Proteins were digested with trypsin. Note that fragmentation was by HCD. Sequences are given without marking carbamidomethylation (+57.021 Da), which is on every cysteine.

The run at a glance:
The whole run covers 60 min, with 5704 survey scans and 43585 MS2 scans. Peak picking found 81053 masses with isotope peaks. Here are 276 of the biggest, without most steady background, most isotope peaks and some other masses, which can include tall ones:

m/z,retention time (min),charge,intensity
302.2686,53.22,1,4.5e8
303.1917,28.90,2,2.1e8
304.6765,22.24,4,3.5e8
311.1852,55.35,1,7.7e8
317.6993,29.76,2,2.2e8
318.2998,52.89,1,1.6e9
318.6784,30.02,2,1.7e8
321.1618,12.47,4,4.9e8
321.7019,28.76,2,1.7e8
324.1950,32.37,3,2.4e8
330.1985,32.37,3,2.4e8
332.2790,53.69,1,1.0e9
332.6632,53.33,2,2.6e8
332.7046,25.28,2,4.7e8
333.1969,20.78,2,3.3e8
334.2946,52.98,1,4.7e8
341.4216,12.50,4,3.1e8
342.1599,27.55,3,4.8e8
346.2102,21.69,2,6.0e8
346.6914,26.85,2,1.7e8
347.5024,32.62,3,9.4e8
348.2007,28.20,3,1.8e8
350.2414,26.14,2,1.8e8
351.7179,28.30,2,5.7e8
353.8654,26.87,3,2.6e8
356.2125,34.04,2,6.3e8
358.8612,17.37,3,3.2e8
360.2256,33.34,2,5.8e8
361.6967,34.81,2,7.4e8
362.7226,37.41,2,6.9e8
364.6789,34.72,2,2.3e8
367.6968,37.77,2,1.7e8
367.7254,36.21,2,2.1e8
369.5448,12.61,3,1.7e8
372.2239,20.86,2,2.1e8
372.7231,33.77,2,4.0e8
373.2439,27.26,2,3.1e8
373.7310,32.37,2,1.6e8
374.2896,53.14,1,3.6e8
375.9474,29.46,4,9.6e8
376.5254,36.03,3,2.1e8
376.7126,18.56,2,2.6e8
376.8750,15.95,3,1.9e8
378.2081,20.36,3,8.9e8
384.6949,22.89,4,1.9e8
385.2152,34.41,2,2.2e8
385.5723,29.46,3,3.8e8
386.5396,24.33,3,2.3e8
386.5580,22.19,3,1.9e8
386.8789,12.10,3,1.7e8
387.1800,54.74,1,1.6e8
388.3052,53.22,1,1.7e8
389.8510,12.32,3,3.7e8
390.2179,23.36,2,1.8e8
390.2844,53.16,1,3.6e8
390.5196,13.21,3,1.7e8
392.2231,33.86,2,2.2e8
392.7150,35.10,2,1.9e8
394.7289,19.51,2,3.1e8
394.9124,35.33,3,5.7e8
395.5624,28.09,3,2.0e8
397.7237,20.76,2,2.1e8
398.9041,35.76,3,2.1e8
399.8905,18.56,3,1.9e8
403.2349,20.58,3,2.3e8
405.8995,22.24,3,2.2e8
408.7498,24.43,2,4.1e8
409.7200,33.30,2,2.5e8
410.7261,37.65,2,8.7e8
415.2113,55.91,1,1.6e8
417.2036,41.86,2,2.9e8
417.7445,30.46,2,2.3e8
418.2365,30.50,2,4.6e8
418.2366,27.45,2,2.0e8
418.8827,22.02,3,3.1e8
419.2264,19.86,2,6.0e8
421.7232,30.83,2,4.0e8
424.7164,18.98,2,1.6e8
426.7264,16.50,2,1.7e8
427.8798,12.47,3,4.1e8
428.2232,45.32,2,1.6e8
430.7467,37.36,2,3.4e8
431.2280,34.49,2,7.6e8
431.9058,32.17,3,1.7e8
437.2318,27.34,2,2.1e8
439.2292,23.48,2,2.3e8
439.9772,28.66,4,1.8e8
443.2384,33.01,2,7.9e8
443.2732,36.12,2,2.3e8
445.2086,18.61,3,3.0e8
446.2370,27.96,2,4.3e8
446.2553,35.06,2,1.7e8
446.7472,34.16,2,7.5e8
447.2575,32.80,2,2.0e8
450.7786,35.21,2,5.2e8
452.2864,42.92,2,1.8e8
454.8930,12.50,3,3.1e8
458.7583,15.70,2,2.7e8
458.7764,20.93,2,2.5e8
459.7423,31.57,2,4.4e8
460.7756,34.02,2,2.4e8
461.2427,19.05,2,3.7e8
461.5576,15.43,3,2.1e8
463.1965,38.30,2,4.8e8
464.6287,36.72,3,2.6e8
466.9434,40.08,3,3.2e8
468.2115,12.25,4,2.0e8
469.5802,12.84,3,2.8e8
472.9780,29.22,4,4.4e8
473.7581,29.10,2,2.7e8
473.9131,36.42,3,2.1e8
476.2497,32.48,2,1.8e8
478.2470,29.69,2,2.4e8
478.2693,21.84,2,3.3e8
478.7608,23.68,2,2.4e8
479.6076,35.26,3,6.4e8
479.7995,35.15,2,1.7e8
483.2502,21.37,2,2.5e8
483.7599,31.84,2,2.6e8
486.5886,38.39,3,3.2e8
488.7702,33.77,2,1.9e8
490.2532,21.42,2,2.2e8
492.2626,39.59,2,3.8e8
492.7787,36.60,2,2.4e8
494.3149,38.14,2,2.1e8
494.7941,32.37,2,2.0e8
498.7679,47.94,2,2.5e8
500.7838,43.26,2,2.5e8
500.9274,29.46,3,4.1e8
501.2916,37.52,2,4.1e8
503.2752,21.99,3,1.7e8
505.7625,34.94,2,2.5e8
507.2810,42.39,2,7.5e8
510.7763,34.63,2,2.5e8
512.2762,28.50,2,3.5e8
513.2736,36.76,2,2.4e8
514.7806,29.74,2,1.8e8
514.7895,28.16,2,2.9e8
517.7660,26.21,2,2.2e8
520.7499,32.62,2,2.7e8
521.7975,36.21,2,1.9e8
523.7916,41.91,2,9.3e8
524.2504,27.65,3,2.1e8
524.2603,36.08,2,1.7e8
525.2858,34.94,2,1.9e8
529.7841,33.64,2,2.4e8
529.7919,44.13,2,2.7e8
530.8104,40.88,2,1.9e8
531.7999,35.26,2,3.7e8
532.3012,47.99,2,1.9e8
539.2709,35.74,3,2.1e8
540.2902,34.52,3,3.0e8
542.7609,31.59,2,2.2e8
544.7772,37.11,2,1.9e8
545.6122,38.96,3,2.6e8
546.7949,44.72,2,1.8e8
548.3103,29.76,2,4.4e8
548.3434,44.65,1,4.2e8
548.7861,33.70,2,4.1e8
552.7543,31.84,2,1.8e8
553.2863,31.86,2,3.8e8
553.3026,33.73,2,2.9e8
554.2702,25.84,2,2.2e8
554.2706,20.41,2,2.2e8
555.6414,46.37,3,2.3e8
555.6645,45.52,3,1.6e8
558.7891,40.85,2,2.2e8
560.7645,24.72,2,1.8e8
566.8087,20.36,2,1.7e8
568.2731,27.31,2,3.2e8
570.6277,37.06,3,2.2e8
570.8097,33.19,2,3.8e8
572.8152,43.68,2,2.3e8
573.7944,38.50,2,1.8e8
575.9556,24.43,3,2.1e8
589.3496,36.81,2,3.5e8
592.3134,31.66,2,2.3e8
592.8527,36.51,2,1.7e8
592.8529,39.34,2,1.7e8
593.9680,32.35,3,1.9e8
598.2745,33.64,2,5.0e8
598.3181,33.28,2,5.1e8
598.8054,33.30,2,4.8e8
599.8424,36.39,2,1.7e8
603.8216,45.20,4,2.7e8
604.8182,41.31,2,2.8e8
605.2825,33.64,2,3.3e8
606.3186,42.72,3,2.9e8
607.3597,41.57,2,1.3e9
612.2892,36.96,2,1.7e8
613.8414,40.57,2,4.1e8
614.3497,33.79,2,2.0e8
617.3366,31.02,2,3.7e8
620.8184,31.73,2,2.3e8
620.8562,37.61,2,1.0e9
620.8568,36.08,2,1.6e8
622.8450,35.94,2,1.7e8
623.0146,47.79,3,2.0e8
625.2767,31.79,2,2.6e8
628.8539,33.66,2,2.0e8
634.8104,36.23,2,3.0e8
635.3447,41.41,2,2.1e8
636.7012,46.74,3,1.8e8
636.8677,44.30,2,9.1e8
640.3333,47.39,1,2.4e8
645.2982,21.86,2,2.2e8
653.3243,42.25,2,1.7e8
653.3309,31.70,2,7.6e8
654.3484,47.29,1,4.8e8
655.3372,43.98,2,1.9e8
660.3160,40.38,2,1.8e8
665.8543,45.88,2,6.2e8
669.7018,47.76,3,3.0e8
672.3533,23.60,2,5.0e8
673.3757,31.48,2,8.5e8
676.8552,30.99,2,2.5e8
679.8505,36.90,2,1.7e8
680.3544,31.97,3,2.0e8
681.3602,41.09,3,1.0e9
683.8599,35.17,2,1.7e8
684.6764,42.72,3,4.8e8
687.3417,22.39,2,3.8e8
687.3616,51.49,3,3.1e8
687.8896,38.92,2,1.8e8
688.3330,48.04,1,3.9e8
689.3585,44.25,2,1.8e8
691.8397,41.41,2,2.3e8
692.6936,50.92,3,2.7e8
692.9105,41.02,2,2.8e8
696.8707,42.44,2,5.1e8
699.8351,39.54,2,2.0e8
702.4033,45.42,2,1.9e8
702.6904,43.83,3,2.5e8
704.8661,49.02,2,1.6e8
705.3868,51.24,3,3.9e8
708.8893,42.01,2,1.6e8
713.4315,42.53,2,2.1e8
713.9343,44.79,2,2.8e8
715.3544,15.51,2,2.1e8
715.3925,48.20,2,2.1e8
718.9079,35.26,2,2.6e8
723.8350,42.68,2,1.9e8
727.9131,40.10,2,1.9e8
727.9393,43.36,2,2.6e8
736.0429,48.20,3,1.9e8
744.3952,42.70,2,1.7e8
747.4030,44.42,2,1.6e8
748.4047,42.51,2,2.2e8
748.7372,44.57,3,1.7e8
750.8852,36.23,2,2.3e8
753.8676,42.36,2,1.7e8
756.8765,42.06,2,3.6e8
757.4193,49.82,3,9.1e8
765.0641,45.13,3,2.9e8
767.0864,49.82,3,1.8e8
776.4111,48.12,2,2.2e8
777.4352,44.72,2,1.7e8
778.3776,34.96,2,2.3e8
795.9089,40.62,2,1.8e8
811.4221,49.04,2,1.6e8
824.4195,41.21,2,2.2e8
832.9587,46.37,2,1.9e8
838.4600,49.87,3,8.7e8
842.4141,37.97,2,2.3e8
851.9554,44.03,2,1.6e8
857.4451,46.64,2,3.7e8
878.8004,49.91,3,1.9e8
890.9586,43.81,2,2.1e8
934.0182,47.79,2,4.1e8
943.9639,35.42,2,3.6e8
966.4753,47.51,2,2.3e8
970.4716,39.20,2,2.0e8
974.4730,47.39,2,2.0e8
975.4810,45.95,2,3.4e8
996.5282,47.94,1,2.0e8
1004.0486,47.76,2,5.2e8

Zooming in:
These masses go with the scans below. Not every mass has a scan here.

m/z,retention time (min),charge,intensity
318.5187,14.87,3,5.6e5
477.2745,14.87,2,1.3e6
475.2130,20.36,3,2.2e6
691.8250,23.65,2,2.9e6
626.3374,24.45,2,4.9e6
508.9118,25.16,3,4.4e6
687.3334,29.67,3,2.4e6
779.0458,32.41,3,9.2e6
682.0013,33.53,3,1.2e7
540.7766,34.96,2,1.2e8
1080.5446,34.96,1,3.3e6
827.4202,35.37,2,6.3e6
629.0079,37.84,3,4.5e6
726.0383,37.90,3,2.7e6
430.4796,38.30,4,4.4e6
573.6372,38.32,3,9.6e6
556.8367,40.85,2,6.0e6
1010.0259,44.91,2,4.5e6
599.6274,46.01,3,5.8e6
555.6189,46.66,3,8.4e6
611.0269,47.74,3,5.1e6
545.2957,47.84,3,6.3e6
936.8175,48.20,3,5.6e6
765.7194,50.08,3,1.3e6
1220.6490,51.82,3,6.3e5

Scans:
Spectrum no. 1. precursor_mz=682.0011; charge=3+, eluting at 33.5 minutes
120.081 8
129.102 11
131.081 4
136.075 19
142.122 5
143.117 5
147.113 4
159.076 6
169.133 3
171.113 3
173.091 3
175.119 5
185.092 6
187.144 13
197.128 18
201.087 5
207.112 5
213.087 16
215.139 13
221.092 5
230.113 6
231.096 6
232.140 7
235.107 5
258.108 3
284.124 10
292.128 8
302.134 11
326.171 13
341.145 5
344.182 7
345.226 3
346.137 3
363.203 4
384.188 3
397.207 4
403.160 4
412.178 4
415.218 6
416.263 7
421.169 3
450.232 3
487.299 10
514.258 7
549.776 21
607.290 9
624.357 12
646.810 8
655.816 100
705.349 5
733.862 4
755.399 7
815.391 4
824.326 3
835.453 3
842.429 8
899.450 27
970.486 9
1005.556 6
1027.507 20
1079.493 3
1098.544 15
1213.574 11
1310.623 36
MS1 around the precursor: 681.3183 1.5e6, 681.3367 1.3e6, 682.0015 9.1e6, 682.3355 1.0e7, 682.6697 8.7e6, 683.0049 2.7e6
Fragment ions: 136.075 -> imm Y | 143.117 -> int(LG-CO) | 171.113 -> int(LG) | 173.091 -> int(EA-CO) | 175.119 -> y1 | 185.092 -> int(PD-CO) | 187.144 -> a2 | 197.128 -> b2-H2O | 201.087 -> int(EA) | 207.112 -> int(AY-CO) | 213.087 -> int(PD) | 215.139 -> b2 | 221.092 -> int(YG) | 231.096 -> int(TE) | 232.140 -> y2 | 235.107 -> int(AY) | 284.124 -> int(PDA) | 292.128 -> int(AYG) | 302.134 -> int(TEA) | 326.171 -> b3-H2O | 341.145 -> int(PDAG) | 344.182 -> b3 | 345.226 -> y3 | 397.207 -> b4-H2O | 415.218 -> b4 | 416.263 -> y4 | 421.169 -> int(EAYG) | 450.232 -> y9++ | 487.299 -> y5 | 514.258 -> y11++ | 549.776 -> y12++ | 607.290 -> y13++ | 624.357 -> y6 | 646.810 -> y14-H2O++ | 655.816 -> y14++ | 705.349 -> y15++ | 733.862 -> y16++ | 755.399 -> y7 | 815.391 -> y17++ | 842.429 -> y8 | 899.450 -> y9 | 970.486 -> y10 | 1027.507 -> y11 | 1098.544 -> y12 | 1213.574 -> y13 | 1310.623 -> y14
Rank 1: LTEAYGVPDAGAGSMHAALGR
ID confidence: 99%

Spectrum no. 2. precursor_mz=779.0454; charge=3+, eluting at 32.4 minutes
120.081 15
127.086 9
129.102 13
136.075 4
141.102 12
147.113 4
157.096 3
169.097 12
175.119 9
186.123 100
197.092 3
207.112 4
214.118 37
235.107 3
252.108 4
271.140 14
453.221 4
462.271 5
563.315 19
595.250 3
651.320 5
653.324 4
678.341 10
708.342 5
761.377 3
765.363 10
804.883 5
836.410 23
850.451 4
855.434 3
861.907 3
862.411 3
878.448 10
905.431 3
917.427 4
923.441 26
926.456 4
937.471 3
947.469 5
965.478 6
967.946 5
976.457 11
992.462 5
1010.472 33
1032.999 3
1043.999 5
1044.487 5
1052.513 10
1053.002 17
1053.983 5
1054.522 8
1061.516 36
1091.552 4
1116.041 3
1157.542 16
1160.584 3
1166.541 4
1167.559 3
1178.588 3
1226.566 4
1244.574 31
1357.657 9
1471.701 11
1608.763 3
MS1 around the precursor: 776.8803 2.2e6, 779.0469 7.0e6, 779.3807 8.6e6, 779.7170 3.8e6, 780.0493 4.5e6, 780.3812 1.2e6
Fragment ions: 120.081 -> imm F | 129.102 -> int(VG-CO) | 157.096 -> int(VG) | 175.119 -> y1 | 186.123 -> a2 | 197.092 -> b2-NH3 | 207.112 -> int(SF-CO) | 214.118 -> b2 | 235.107 -> int(SF) | 252.108 -> int(NH) | 271.140 -> b3 | 453.221 -> y9-H2O++ | 462.271 -> y4 | 563.315 -> y5 | 678.341 -> y6 | 761.377 -> y7-H2O | 804.883 -> y15++ | 836.410 -> y8 | 861.907 -> y16++ | 862.411 -> y16++ M+1 | 905.431 -> y9-H2O | 917.427 -> y17-NH3++ | 923.441 -> y9 | 967.946 -> y18-NH3++ | 976.457 -> y18++ | 992.462 -> y10-H2O | 1010.472 -> y10 | 1032.999 -> y19++ | 1052.513 -> y20-H2O++ | 1053.002 -> y20-NH3++ | 1061.516 -> y20++ | 1091.552 -> b10 | 1157.542 -> y11 | 1160.584 -> b11-H2O | 1178.588 -> b11 | 1226.566 -> y12-H2O | 1244.574 -> y12 | 1357.657 -> y13 | 1471.701 -> y14 | 1608.763 -> y15
Rank 1: NVGLTQNHNISFSSGTDTSSLR
ID confidence: 70%
Lower-ranked matches: NVGLTQNHNLSFSSGTDTSSLR - 25%
The sequence fits with Ile and with Leu.

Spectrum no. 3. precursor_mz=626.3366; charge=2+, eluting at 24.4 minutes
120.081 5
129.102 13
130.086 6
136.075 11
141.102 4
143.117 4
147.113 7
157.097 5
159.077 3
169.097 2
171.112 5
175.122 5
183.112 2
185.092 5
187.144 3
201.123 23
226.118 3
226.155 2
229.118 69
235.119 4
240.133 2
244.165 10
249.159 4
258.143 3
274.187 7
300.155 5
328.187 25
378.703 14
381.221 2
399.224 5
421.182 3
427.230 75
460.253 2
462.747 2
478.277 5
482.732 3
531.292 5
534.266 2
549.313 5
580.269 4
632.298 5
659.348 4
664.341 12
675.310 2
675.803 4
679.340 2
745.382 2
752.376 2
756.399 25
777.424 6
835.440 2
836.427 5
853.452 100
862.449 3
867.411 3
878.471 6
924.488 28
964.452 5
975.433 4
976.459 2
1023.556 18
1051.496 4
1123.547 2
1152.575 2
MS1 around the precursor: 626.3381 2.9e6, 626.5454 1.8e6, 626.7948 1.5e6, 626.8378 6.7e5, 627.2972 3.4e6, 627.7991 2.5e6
Fragment ions: 141.102 -> int(AP-CO) | 143.117 -> int(VA-CO) | 169.097 -> int(AP) | 171.112 -> int(VA) | 175.122 -> y1 | 201.123 -> a2 | 226.118 -> int(PQ) | 229.118 -> b2 | 274.187 -> y2 | 300.155 -> int(EVA) | 328.187 -> b3 | 378.703 -> y7++ | 399.224 -> b4 | 427.230 -> y8++ | 460.253 -> y4 | 462.747 -> y9++ | 531.292 -> y5 | 580.269 -> int(PPQAGE) | 659.348 -> y6 | 756.399 -> y7 | 835.440 -> y8-H2O | 836.427 -> y8-NH3 | 853.452 -> y8 | 924.488 -> y9 | 1023.556 -> y10
Rank 1: VEVAPPQAGEVR
ID confidence: 99%

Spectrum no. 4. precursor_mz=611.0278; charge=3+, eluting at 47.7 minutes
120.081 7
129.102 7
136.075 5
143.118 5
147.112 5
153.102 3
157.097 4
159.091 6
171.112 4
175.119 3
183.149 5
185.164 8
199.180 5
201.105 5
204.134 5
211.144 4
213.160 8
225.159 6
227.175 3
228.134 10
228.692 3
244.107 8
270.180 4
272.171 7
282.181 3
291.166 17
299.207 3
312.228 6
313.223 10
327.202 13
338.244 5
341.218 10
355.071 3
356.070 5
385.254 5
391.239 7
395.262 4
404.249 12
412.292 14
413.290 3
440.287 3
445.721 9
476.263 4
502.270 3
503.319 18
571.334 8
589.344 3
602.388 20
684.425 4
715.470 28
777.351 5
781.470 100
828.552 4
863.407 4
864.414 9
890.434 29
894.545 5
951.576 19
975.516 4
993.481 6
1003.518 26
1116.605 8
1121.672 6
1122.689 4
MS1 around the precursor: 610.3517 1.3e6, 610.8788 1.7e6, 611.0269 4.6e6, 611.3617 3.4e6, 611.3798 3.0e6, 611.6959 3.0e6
Fragment ions: 129.102 -> y1-H2O | 147.112 -> y1 | 183.149 -> a2 | 204.134 -> y2 | 211.144 -> b2 | 291.166 -> y3 | 312.228 -> int(LVV) | 404.249 -> y4 | 445.721 -> b8++ | 476.263 -> b4 | 503.319 -> y5 | 571.334 -> b5-H2O | 589.344 -> b5 | 602.388 -> y6 | 715.470 -> y7 | 828.552 -> y8 | 890.434 -> b8 | 1003.518 -> b9 | 1116.605 -> b10
Rank 1: LPQHIDADLILVVLSGK
ID confidence: 99%

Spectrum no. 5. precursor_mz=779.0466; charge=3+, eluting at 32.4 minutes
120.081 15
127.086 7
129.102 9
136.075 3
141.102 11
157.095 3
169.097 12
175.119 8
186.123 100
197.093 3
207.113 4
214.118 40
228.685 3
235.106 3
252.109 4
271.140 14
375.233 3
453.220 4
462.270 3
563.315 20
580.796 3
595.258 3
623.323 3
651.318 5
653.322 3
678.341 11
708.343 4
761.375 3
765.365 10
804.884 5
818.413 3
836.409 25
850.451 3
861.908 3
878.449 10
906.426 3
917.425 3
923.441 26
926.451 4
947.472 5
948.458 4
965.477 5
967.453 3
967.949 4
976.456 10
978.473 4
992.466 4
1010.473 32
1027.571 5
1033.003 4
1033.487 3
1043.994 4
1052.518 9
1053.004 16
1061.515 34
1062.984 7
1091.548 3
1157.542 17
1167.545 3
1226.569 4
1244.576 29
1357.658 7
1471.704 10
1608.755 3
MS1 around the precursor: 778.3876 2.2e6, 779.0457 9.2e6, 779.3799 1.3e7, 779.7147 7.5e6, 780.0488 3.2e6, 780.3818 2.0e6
Fragment ions: 120.081 -> imm F | 129.102 -> int(VG-CO) | 157.095 -> int(VG) | 175.119 -> y1 | 186.123 -> a2 | 197.093 -> b2-NH3 | 207.113 -> int(SF-CO) | 214.118 -> b2 | 235.106 -> int(SF) | 252.109 -> int(NH) | 271.140 -> b3 | 375.233 -> y3 | 453.220 -> y9-H2O++ | 462.270 -> y4 | 563.315 -> y5 | 580.796 -> b11-H2O++ | 678.341 -> y6 | 761.375 -> y7-H2O | 804.884 -> y15++ | 836.409 -> y8 | 861.908 -> y16++ | 917.425 -> y17-NH3++ | 923.441 -> y9 | 967.453 -> y18-H2O++ | 967.949 -> y18-NH3++ | 976.456 -> y18++ | 978.473 -> b9 | 992.466 -> y10-H2O | 1010.473 -> y10 | 1033.003 -> y19++ | 1053.004 -> y20-NH3++ | 1061.515 -> y20++ | 1091.548 -> b10 | 1157.542 -> y11 | 1226.569 -> y12-H2O | 1244.576 -> y12 | 1357.658 -> y13 | 1471.704 -> y14 | 1608.755 -> y15
Rank 1: NVGLTQNHNISFSSGTDTSSLR
ID confidence: 70%
Lower-ranked matches: NVGLTQNHNLSFSSGTDTSSLR - 25%
The sequence fits with Ile and with Leu.

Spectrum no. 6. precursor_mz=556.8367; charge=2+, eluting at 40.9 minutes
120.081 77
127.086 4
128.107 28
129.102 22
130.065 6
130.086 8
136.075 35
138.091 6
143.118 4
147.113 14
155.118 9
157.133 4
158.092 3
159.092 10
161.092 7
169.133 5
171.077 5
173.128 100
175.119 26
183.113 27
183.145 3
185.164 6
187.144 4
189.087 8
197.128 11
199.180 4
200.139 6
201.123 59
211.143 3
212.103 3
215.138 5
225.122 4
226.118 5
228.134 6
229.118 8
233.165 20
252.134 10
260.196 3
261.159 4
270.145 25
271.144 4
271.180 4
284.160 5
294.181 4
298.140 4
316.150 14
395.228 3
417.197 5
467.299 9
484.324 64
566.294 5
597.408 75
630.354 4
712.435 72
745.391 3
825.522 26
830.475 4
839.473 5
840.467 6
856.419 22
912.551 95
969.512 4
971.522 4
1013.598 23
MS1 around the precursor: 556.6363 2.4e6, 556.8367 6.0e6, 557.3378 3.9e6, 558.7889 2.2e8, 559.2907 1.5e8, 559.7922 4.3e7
Fragment ions: 158.092 -> y1-NH3 | 161.092 -> int(TS-CO) | 169.133 -> int(PV-CO) | 171.077 -> int(TS-H2O) | 173.128 -> a2 | 175.119 -> y1 | 183.113 -> b2-H2O | 189.087 -> int(TS) | 197.128 -> int(PV) | 201.123 -> b2 | 211.143 -> int(LP) | 229.118 -> int(LD) | 270.145 -> b3-H2O | 298.140 -> int(SLD-H2O) | 316.150 -> int(SLD) | 417.197 -> int(TSLD) | 467.299 -> y4-NH3 | 484.324 -> y4 | 597.408 -> y5 | 712.435 -> y6 | 825.522 -> y7 | 912.551 -> y8 | 1013.598 -> y9
Rank 1: VTSLDLPVLR
ID confidence: 99%

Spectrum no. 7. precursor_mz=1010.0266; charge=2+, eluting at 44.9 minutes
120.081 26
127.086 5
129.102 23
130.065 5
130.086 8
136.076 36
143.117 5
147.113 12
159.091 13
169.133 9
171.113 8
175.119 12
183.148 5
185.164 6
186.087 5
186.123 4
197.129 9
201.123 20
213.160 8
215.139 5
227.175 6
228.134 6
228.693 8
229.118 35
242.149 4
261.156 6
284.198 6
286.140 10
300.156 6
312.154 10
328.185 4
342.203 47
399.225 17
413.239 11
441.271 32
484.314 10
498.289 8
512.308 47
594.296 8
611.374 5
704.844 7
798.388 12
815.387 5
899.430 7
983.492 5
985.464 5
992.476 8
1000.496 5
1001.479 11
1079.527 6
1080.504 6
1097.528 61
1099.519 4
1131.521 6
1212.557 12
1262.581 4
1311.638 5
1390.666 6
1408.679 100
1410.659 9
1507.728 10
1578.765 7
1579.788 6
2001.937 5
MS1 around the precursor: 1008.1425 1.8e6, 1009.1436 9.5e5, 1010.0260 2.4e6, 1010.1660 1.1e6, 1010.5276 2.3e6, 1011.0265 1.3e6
Fragment ions: 120.081 -> imm F | 129.102 -> y1-H2O | 130.086 -> y1-NH3 | 143.117 -> int(VA-CO) | 147.113 -> y1 | 169.133 -> int(VP-CO) | 171.113 -> int(VA) | 185.164 -> int(LV-CO) | 197.129 -> int(VP) | 201.123 -> a2 | 213.160 -> int(LV) | 227.175 -> int(LL) | 229.118 -> b2 | 284.198 -> int(LVA) | 300.156 -> int(PTT) | 312.154 -> int(PVD) | 342.203 -> b3 | 441.271 -> b4 | 484.314 -> a5 | 512.308 -> b5 | 594.296 -> y5 | 611.374 -> b6 | 704.844 -> y13++ | 798.388 -> y7 | 899.430 -> y8 | 1079.527 -> y10-H2O | 1080.504 -> y10-NH3 | 1097.528 -> y10 | 1212.557 -> y11 | 1390.666 -> y13-H2O | 1408.679 -> y13
Rank 1: DLLVAVPVDPTTGFSTQMK
ID confidence: 99%

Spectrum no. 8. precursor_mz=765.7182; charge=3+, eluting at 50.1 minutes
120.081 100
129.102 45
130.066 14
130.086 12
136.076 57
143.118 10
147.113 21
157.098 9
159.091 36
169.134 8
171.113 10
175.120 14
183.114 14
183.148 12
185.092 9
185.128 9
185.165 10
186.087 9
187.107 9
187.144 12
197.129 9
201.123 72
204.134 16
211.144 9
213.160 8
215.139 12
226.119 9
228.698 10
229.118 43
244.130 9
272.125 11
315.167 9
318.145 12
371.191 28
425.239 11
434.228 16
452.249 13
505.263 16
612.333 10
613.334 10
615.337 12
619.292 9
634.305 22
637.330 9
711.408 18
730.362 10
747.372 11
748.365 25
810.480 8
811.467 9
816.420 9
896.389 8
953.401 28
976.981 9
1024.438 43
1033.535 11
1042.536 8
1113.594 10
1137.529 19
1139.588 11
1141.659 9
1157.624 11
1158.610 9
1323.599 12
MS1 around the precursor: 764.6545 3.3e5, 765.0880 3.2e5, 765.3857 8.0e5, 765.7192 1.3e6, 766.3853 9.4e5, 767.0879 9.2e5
Fragment ions: 129.102 -> y1-H2O | 130.086 -> y1-NH3 | 147.113 -> y1 | 159.091 -> imm W | 185.128 -> int(AL) | 185.165 -> int(VL-CO) | 187.107 -> y2-NH3 | 187.144 -> int(LT-CO) | 197.129 -> int(LT-H2O) | 201.123 -> a2 | 204.134 -> y2 | 213.160 -> int(VL) | 215.139 -> int(LT) | 229.118 -> b2 | 244.130 -> y5-H2O++ | 315.167 -> y3-H2O | 425.239 -> b4-H2O | 434.228 -> y4 | 505.263 -> y5 | 615.337 -> b6 | 634.305 -> y6 | 896.389 -> y8 | 953.401 -> y9 | 976.981 -> y18++ | 1024.438 -> y10 | 1033.535 -> y19++ | 1137.529 -> y11 | 1157.624 -> b10 | 1323.599 -> y12
Rank 1: EVLTTALDKWIAGMMEATEGK with an M+1 precursor
ID confidence: 99%

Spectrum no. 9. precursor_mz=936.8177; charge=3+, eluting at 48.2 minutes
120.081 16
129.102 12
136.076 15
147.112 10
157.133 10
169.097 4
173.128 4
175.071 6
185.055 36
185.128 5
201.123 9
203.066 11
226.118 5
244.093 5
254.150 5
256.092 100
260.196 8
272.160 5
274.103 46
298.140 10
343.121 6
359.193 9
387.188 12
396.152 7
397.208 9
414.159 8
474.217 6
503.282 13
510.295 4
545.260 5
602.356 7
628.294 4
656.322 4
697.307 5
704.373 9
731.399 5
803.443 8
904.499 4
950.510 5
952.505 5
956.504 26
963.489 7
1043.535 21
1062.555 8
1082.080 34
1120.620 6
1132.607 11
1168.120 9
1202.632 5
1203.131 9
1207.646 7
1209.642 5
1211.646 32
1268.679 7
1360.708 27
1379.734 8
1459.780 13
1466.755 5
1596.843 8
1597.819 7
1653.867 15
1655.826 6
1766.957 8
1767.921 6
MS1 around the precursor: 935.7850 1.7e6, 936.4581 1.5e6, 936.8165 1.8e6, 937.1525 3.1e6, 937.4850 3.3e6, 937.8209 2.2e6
Fragment ions: 120.081 -> imm F | 129.102 -> y1-H2O | 147.112 -> y1 | 157.133 -> int(AI-CO) | 169.097 -> int(PA) | 173.128 -> int(IS-CO) | 175.071 -> a2 | 185.055 -> b2-H2O | 185.128 -> int(AI) | 201.123 -> int(IS) | 203.066 -> b2 | 226.118 -> int(PQ) | 244.093 -> int(NE) | 254.150 -> int(SAI-H2O) | 256.092 -> b3-H2O | 260.196 -> y2 | 272.160 -> int(SAI) | 274.103 -> b3 | 298.140 -> int(PAE) | 359.193 -> a4 | 387.188 -> b4 | 397.208 -> int(PAEV) | 474.217 -> b5 | 503.282 -> y4 | 510.295 -> int(PAEVL) | 545.260 -> b6 | 602.356 -> y5 | 628.294 -> b7-H2O | 731.399 -> y6 | 956.504 -> y8 | 1043.535 -> y9 | 1082.080 -> y20++ | 1132.607 -> y21++ | 1168.120 -> y22++ | 1202.632 -> y23-H2O++ | 1203.131 -> y23-NH3++ | 1211.646 -> y23++ | 1360.708 -> y12 | 1459.780 -> y13 | 1596.843 -> y14 | 1653.867 -> y15 | 1766.957 -> y16
Rank 1: DSAISATPAEVLGHVFGLSPQEVNELK
ID confidence: 99%

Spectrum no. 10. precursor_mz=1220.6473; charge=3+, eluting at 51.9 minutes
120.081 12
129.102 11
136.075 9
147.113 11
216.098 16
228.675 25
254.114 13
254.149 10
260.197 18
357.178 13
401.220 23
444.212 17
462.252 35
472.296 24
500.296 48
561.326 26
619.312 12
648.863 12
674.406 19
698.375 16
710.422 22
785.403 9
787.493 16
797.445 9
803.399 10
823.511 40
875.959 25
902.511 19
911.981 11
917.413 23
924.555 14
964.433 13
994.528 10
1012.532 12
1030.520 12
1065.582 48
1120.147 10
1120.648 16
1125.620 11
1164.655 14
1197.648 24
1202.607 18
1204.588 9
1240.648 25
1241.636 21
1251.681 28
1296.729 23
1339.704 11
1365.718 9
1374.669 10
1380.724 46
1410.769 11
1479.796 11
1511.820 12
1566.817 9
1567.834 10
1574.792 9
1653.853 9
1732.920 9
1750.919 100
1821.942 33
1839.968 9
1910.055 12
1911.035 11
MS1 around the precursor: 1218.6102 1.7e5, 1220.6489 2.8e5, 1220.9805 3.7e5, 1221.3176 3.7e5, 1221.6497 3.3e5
Fragment ions: 120.081 -> imm F | 129.102 -> y1-H2O | 136.075 -> imm Y | 147.113 -> y1 | 216.098 -> int(SQ) | 254.149 -> int(GPV) | 260.197 -> y2 | 357.178 -> int(QLD) | 401.220 -> b4 | 444.212 -> int(SQLD) | 462.252 -> y4 | 500.296 -> b5 | 561.326 -> y5 | 674.406 -> y6 | 710.422 -> b7 | 787.493 -> y7 | 823.511 -> b8 | 875.959 -> y16++ | 902.511 -> y8 | 924.555 -> b9 | 1065.582 -> y9 | 1164.655 -> y10 | 1197.648 -> b12 | 1251.681 -> y11 | 1296.729 -> b13 | 1365.718 -> b14-H2O | 1380.724 -> y12 | 1479.796 -> y13 | 1511.820 -> b15 | 1566.817 -> y14 | 1567.834 -> y14 M+1 | 1653.853 -> y15 | 1732.920 -> y16-H2O | 1750.919 -> y16 | 1821.942 -> y17 | 1910.055 -> b19
Rank 1: VFGPVPLITGTDVSQLDVAPSSVESVYDLIVSDLK
ID confidence: 99%

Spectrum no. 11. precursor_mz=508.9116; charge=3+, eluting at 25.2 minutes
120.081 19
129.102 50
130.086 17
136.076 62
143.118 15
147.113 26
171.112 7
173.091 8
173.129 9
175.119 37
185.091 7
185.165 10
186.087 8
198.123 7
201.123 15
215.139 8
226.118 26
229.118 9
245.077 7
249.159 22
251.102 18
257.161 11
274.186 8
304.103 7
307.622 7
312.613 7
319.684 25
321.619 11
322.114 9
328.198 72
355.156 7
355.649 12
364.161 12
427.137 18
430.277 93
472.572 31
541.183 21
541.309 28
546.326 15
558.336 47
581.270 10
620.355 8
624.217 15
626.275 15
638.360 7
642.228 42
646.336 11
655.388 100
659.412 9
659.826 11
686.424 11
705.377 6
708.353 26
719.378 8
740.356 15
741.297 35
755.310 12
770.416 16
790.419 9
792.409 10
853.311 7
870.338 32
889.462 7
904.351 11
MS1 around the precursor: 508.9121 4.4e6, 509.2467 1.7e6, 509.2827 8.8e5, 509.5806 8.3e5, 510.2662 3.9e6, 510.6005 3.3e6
Fragment ions: none
Rank 1: none found

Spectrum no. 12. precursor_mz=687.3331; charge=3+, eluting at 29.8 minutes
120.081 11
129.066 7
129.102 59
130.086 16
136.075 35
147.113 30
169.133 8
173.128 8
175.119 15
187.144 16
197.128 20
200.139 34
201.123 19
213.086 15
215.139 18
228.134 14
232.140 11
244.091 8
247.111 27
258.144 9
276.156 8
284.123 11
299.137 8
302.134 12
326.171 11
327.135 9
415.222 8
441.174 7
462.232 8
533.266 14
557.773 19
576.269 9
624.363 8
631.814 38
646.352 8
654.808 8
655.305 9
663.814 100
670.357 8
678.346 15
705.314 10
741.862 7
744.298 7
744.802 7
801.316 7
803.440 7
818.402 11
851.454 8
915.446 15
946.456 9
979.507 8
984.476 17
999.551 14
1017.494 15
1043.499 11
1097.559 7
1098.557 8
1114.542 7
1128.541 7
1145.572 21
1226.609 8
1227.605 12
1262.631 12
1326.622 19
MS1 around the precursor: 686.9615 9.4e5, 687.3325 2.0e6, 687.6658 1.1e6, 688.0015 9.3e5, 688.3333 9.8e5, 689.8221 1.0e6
Compared with scan 1, this peptide measures about 16.00 Da heavier. Recurring here: scan 1's b2, b4, y1, y2 and y6. Moved by the same mass, divided by the ion's charge: that scan's y9 to 915.446, y11 to 1043.499, y12 to 1114.542, y12++ to 557.773, y14 to 1326.622.
Fragment ions: 136.075 -> imm Y | 175.119 -> y1 | 187.144 -> a2 | 197.128 -> b2-H2O | 215.139 -> b2 | 232.140 -> y2 | 244.091 -> int(DAG) | 284.123 -> int(PDA) | 302.134 -> int(TEA) | 326.171 -> b3-H2O | 415.222 -> b4 | 557.773 -> y12++ | 624.363 -> y6 | 631.814 -> y14-CH4SO++ | 654.808 -> y14-H2O++ | 655.305 -> y14-NH3++ | 663.814 -> y14++ | 741.862 -> y16++ | 851.454 -> y9-CH4SO | 915.446 -> y9 | 946.456 -> b9 | 979.507 -> y11-CH4SO | 1017.494 -> b10 | 1043.499 -> y11 | 1114.542 -> y12 | 1262.631 -> y14-CH4SO | 1326.622 -> y14
Rank 1: LTEAYGVPDAGAGSM[+15.9949]HAALGR
ID confidence: 99%

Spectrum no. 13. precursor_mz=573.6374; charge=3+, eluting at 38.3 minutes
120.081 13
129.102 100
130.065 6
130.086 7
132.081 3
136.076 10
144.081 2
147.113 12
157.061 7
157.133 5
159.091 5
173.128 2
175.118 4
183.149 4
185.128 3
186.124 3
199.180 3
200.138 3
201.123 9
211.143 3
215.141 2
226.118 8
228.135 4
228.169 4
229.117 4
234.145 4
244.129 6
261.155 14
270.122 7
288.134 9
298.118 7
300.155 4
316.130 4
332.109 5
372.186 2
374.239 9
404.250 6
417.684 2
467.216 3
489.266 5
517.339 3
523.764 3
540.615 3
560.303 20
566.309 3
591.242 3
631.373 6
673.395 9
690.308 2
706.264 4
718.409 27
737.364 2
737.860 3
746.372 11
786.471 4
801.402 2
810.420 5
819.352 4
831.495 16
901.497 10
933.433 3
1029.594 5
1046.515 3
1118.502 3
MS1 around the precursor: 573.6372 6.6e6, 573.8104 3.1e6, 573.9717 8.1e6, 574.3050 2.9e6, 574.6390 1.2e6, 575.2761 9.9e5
Fragment ions: 129.102 -> y1-H2O | 130.086 -> y1-NH3 | 147.113 -> y1 | 211.143 -> b2-NH3 | 228.169 -> b2 | 244.129 -> y2-NH3 | 261.155 -> y2 | 300.155 -> int(IAD) | 332.109 -> int(DDT) | 374.239 -> y3 | 467.216 -> b8++ | 489.266 -> y4 | 523.764 -> b9++ | 540.615 -> y14+++ | 560.303 -> y5 | 690.308 -> b6 | 737.364 -> y13-H2O++ | 737.860 -> y13-NH3++ | 746.372 -> y13++ | 786.471 -> y7 | 810.420 -> y14++ | 901.497 -> y8 | 933.433 -> b8 | 1029.594 -> y9 | 1046.515 -> b9
Rank 1: VKDDTMKDLIADLNK
ID confidence: 99%

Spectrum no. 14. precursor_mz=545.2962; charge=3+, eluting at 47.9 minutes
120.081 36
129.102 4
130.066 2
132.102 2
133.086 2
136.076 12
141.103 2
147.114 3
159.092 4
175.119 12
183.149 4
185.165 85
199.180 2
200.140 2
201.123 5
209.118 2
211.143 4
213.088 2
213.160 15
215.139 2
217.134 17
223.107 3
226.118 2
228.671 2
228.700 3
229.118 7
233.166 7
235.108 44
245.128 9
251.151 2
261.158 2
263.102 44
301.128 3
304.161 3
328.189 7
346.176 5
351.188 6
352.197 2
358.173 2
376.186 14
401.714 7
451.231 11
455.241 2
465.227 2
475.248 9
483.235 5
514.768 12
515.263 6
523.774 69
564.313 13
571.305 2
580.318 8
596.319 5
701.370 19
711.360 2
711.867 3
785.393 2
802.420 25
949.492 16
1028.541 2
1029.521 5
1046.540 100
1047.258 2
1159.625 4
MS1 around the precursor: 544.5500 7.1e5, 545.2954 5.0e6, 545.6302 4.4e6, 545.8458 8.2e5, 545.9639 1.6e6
Fragment ions: 120.081 -> imm F | 175.119 -> y1 | 183.149 -> int(LP-CO) | 185.165 -> a2 | 201.123 -> int(ID-CO) | 211.143 -> int(LP) | 213.160 -> b2 | 217.134 -> int(PF-CO) | 226.118 -> y3++ | 229.118 -> int(ID) | 233.166 -> int(FL-CO) | 235.108 -> int(DF-CO) | 245.128 -> int(PF) | 251.151 -> int(HI) | 261.158 -> int(FL) | 263.102 -> int(DF) | 304.161 -> y2 | 328.189 -> b3 | 346.176 -> int(PFT) | 351.188 -> y5++ | 352.197 -> int(THI) | 376.186 -> int(IDF) | 401.714 -> y6++ | 451.231 -> y3 | 475.248 -> b4 | 483.235 -> int(PFTH) | 514.768 -> y8-H2O++ | 515.263 -> y8-NH3++ | 523.774 -> y8++ | 564.313 -> y4 | 571.305 -> y9-H2O++ | 580.318 -> y9++ | 596.319 -> int(PFTHI) | 701.370 -> y5 | 711.360 -> y11++ | 711.867 -> y11++ M+1 | 785.393 -> y6-NH3 | 802.420 -> y6 | 949.492 -> y7 | 1028.541 -> y8-H2O | 1029.521 -> y8-NH3 | 1046.540 -> y8 | 1159.625 -> y9
Rank 1: VIDFLPFTHIFER
ID confidence: 99%

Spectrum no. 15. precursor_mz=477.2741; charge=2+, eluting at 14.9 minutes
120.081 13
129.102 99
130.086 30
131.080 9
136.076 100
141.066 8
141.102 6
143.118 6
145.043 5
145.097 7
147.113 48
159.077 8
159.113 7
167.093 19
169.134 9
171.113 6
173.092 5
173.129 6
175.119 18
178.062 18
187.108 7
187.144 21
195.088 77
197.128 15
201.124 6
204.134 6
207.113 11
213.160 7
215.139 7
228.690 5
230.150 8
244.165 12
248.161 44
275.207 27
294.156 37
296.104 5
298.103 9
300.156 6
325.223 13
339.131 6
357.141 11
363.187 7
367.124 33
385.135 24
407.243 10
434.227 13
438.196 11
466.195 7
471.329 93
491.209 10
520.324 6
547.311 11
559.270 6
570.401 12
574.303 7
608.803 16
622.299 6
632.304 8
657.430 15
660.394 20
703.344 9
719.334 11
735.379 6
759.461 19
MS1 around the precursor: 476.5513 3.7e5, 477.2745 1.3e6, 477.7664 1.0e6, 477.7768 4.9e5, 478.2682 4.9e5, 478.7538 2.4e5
Fragment ions: 129.102 -> y1-H2O | 130.086 -> y1-NH3 | 147.113 -> y1 | 167.093 -> a2 | 195.088 -> b2 | 230.150 -> y2-H2O | 248.161 -> y2 | 294.156 -> b3 | 300.156 -> int(IAD) | 363.187 -> y3 | 407.243 -> b4 | 434.227 -> y4 | 520.324 -> b5 | 547.311 -> y5 | 660.394 -> y6 | 759.461 -> y7
Rank 1: GHVIIADTK
ID confidence: 99%

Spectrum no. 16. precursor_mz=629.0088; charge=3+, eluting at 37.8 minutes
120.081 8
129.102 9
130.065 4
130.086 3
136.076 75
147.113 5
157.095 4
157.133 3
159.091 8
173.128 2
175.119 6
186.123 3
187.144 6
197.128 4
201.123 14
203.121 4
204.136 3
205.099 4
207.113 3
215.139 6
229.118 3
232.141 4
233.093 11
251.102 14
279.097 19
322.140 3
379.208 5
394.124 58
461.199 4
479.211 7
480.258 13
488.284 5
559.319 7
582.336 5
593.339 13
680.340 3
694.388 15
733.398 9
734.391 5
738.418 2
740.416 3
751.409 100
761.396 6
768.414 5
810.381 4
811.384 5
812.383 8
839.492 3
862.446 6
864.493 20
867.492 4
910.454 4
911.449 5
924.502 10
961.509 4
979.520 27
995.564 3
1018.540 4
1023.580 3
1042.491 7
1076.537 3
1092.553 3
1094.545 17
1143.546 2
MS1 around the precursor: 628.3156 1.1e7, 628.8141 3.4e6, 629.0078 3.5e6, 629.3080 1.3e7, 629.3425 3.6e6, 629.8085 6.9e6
Fragment ions: 129.102 -> y1-H2O | 130.086 -> y1-NH3 | 147.113 -> y1 | 159.091 -> imm W | 173.128 -> a2 | 186.123 -> y2-H2O | 201.123 -> b2 | 204.136 -> y2 | 488.284 -> y5 | 559.319 -> y6 | 582.336 -> b5 | 740.416 -> a6 | 761.396 -> y8 | 768.414 -> b6 | 839.492 -> a7 | 862.446 -> y9 | 867.492 -> b7 | 924.502 -> b8 | 961.509 -> y10 | 1018.540 -> y11 | 1023.580 -> b9
Rank 1: LSRPQWVGVTMAAGNLGK
ID confidence: 90%

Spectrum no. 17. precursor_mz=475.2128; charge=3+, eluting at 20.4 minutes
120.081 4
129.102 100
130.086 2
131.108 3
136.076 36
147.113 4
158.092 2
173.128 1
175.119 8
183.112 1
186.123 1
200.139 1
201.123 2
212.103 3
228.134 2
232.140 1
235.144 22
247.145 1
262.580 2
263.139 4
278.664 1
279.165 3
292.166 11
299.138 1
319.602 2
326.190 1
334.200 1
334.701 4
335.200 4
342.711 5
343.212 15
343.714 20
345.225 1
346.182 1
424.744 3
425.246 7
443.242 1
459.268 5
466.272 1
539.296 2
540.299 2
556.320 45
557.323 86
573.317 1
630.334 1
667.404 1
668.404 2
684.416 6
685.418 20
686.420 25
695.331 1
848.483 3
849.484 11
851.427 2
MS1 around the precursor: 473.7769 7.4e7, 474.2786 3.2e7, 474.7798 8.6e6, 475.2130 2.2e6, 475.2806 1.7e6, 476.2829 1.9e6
Fragment ions: none
Rank 1: unidentified

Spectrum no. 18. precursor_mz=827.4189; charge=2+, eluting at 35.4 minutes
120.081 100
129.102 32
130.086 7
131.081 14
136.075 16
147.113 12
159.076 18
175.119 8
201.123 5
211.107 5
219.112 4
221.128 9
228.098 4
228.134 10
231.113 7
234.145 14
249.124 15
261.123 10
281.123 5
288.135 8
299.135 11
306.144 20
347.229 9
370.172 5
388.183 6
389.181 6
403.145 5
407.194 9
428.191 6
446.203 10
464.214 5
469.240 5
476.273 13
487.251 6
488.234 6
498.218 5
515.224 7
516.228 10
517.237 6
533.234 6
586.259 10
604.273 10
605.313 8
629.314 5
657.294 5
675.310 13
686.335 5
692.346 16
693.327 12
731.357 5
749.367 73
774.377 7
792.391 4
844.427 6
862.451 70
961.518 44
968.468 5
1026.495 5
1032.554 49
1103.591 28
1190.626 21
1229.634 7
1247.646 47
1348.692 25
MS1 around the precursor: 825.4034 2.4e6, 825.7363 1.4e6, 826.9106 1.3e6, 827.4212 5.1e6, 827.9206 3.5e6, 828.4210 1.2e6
Fragment ions: none
Rank 1: no peptide assigned

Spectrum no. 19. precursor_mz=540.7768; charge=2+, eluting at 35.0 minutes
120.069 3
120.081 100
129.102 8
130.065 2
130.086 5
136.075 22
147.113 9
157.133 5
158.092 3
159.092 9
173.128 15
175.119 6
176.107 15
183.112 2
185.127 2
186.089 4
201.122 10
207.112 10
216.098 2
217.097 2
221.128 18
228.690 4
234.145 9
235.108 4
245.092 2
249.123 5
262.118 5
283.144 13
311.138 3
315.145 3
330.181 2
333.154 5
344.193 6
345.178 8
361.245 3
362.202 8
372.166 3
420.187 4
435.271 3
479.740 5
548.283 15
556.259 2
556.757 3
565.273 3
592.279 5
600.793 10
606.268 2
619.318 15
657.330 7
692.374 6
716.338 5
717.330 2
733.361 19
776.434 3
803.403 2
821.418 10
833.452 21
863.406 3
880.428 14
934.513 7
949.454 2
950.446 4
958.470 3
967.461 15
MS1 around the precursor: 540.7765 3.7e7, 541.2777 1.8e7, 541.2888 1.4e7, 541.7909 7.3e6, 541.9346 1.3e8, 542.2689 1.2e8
Fragment ions: 120.081 -> imm F | 129.102 -> y1-H2O | 130.086 -> y1-NH3 | 147.113 -> y1 | 159.092 -> imm W | 173.128 -> a2 | 183.112 -> b2-H2O | 201.122 -> b2 | 207.112 -> int(SF-CO) | 216.098 -> int(QS) | 217.097 -> int(SF-H2O) | 234.145 -> y2 | 235.108 -> int(SF) | 262.118 -> int(FN) | 315.145 -> int(WQ) | 330.181 -> b3-H2O | 333.154 -> int(FNA) | 344.193 -> y3-H2O | 345.178 -> y3-NH3 | 362.202 -> y3 | 372.166 -> int(NAW) | 420.187 -> int(SFNA) | 548.283 -> y4 | 619.318 -> y5 | 716.338 -> y6-NH3 | 733.361 -> y6 | 863.406 -> y7-NH3 | 880.428 -> y7 | 949.454 -> y8-H2O | 967.461 -> y8
Rank 1: LSFNAWQSK
ID confidence: 99%

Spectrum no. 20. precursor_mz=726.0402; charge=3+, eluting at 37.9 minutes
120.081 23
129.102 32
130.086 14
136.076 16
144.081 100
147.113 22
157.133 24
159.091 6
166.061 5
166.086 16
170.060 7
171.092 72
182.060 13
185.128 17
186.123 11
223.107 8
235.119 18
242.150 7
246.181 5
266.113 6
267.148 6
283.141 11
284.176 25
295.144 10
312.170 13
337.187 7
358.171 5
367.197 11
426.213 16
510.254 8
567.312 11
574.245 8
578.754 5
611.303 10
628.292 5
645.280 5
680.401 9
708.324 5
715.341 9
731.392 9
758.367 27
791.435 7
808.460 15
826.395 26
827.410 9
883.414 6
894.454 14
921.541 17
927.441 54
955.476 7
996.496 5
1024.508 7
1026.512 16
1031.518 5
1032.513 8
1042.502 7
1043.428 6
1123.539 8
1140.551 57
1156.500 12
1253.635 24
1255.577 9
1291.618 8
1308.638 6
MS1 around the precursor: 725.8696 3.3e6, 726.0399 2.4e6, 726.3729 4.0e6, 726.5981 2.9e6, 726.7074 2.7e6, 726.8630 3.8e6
Fragment ions: 129.102 -> y1-H2O | 130.086 -> y1-NH3 | 136.076 -> imm Y | 147.113 -> y1 | 157.133 -> a2 | 185.128 -> b2 | 367.197 -> y3 | 567.312 -> y5 | 578.754 -> b10++ | 628.292 -> b6 | 680.401 -> y6 | 791.435 -> y7-NH3 | 808.460 -> y7 | 921.541 -> y8 | 996.496 -> y17++ | 1156.500 -> b10 | 1255.577 -> b11
Rank 1: IADNVDHYNNVIQITVGYK
ID confidence: 99%

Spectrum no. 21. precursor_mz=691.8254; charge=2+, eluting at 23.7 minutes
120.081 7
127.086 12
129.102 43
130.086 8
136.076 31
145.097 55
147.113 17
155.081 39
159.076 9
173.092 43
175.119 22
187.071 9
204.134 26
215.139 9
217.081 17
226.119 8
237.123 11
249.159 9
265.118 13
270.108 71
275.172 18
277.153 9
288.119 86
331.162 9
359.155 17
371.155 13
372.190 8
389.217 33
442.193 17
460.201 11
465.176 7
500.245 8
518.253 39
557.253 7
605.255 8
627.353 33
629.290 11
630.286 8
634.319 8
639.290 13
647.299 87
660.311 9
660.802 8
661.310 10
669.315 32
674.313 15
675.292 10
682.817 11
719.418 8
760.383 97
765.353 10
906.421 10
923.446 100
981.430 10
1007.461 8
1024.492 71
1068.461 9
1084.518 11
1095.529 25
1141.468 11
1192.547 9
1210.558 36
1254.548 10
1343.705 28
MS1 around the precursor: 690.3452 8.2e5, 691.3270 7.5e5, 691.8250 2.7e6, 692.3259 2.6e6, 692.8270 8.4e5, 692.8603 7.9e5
Fragment ions: 129.102 -> y1-H2O | 130.086 -> y1-NH3 | 136.076 -> imm Y | 145.097 -> a2 | 147.113 -> y1 | 155.081 -> b2-H2O | 159.076 -> int(DA-CO) | 173.092 -> b2 | 187.071 -> int(DA) | 204.134 -> y2 | 217.081 -> int(TD) | 237.123 -> int(TY-CO) | 249.159 -> int(YL-CO) | 265.118 -> int(TY) | 270.108 -> b3-H2O | 275.172 -> y3 | 277.153 -> int(YL) | 288.119 -> b3 | 331.162 -> a4 | 359.155 -> b4 | 372.190 -> y4-NH3 | 389.217 -> y4 | 442.193 -> b5-H2O | 460.201 -> b5 | 500.245 -> y5-H2O | 518.253 -> y5 | 605.255 -> b6-H2O | 629.290 -> y6-H2O | 647.299 -> y6 | 682.817 -> precursor-H2O++ | 760.383 -> y7 | 906.421 -> y8-NH3 | 923.446 -> y8 | 1007.461 -> y9-NH3 | 1024.492 -> y9 | 1095.529 -> y10 | 1192.547 -> y11-H2O | 1210.558 -> y11
Rank 1: ATDATYLEENAGK
ID confidence: 99%

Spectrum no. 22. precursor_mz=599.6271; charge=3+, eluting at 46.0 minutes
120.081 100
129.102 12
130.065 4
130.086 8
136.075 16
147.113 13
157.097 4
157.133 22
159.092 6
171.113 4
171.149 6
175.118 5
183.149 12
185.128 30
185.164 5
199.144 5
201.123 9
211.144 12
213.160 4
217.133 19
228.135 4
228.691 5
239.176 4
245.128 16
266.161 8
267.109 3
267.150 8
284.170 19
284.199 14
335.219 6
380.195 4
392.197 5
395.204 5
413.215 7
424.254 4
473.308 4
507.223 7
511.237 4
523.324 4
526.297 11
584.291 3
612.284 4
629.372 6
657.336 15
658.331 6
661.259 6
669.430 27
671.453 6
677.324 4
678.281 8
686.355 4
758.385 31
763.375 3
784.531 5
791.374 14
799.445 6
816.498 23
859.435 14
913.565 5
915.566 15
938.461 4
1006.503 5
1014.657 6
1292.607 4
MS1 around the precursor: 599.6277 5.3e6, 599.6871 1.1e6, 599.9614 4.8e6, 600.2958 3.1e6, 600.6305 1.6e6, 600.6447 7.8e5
Fragment ions: 120.081 -> imm F | 129.102 -> y1-H2O | 130.086 -> y1-NH3 | 147.113 -> y1 | 183.149 -> a2 | 211.144 -> b2 | 217.133 -> int(PF-CO) | 245.128 -> int(PF) | 266.161 -> y2-H2O | 267.109 -> int(EH) | 267.150 -> y2-NH3 | 284.170 -> y2 | 380.195 -> int(LEH) | 392.197 -> int(PFF) | 395.204 -> y3-H2O | 413.215 -> y3 | 507.223 -> int(PFFD) | 526.297 -> y4 | 657.336 -> y5 | 677.324 -> b6 | 758.385 -> y6 | 763.375 -> a7 | 791.374 -> b7 | 859.435 -> y7 | 1006.503 -> y8 | 1292.607 -> y11
Rank 1: LPFFDGNFTTMLEHK
ID confidence: 99%

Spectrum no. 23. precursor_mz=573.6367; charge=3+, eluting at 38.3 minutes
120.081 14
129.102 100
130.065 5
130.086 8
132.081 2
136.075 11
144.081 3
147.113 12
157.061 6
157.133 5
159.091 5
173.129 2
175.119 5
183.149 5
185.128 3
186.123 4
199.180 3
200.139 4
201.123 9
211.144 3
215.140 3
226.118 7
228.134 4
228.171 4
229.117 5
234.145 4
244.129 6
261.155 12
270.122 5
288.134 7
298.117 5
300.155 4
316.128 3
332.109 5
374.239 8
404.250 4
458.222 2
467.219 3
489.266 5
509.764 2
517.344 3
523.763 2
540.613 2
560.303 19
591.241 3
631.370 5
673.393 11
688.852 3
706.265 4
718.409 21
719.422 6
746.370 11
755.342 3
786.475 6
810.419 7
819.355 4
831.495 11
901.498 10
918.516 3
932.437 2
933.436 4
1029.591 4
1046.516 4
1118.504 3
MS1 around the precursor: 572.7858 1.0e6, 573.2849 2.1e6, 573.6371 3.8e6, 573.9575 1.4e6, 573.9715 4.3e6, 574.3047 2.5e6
The same precursor as scan 13 and at about the same time. The peaks in common include that scan's y4, y5, y7, y8, y9, y13++, y14++ and y14+++.
Fragment ions: 129.102 -> y1-H2O | 130.086 -> y1-NH3 | 147.113 -> y1 | 211.144 -> b2-NH3 | 228.171 -> b2 | 244.129 -> y2-NH3 | 261.155 -> y2 | 300.155 -> int(IAD) | 332.109 -> int(DDT) | 374.239 -> y3 | 458.222 -> b4 | 467.219 -> b8++ | 489.266 -> y4 | 523.763 -> b9++ | 540.613 -> y14+++ | 560.303 -> y5 | 673.393 -> y6 | 688.852 -> y12++ | 746.370 -> y13++ | 786.475 -> y7 | 810.419 -> y14++ | 901.498 -> y8 | 933.436 -> b8 | 1029.591 -> y9 | 1046.516 -> b9
Rank 1: VKDDTMKDLIADLNK
ID confidence: 99%

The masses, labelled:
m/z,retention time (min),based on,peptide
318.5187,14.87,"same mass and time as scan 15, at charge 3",GHVIIADTK
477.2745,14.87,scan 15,GHVIIADTK
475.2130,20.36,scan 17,not assigned
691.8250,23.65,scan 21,ATDATYLEENAGK
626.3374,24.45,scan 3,VEVAPPQAGEVR
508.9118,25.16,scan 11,not assigned
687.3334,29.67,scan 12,LTEAYGVPDAGAGSM[+15.9949]HAALGR
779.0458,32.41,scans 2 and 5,NVGLTQNHNISFSSGTDTSSLR (I or L uncertain)
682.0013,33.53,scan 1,LTEAYGVPDAGAGSMHAALGR
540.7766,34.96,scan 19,LSFNAWQSK
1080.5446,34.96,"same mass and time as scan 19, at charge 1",LSFNAWQSK
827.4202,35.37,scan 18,not assigned
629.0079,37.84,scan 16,LSRPQWVGVTMAAGNLGK
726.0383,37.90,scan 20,IADNVDHYNNVIQITVGYK
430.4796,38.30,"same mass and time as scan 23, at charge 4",VKDDTMKDLIADLNK
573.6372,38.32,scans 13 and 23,VKDDTMKDLIADLNK
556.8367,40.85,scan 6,VTSLDLPVLR
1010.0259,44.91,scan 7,DLLVAVPVDPTTGFSTQMK
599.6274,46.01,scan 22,LPFFDGNFTTMLEHK
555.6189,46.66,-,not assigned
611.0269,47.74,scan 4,LPQHIDADLILVVLSGK
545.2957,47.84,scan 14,VIDFLPFTHIFER
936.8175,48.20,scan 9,DSAISATPAEVLGHVFGLSPQEVNELK
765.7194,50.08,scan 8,EVLTTALDKWIAGMMEATEGK with an M+1 precursor
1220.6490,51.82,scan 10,VFGPVPLITGTDVSQLDVAPSSVESVYDLIVSDLK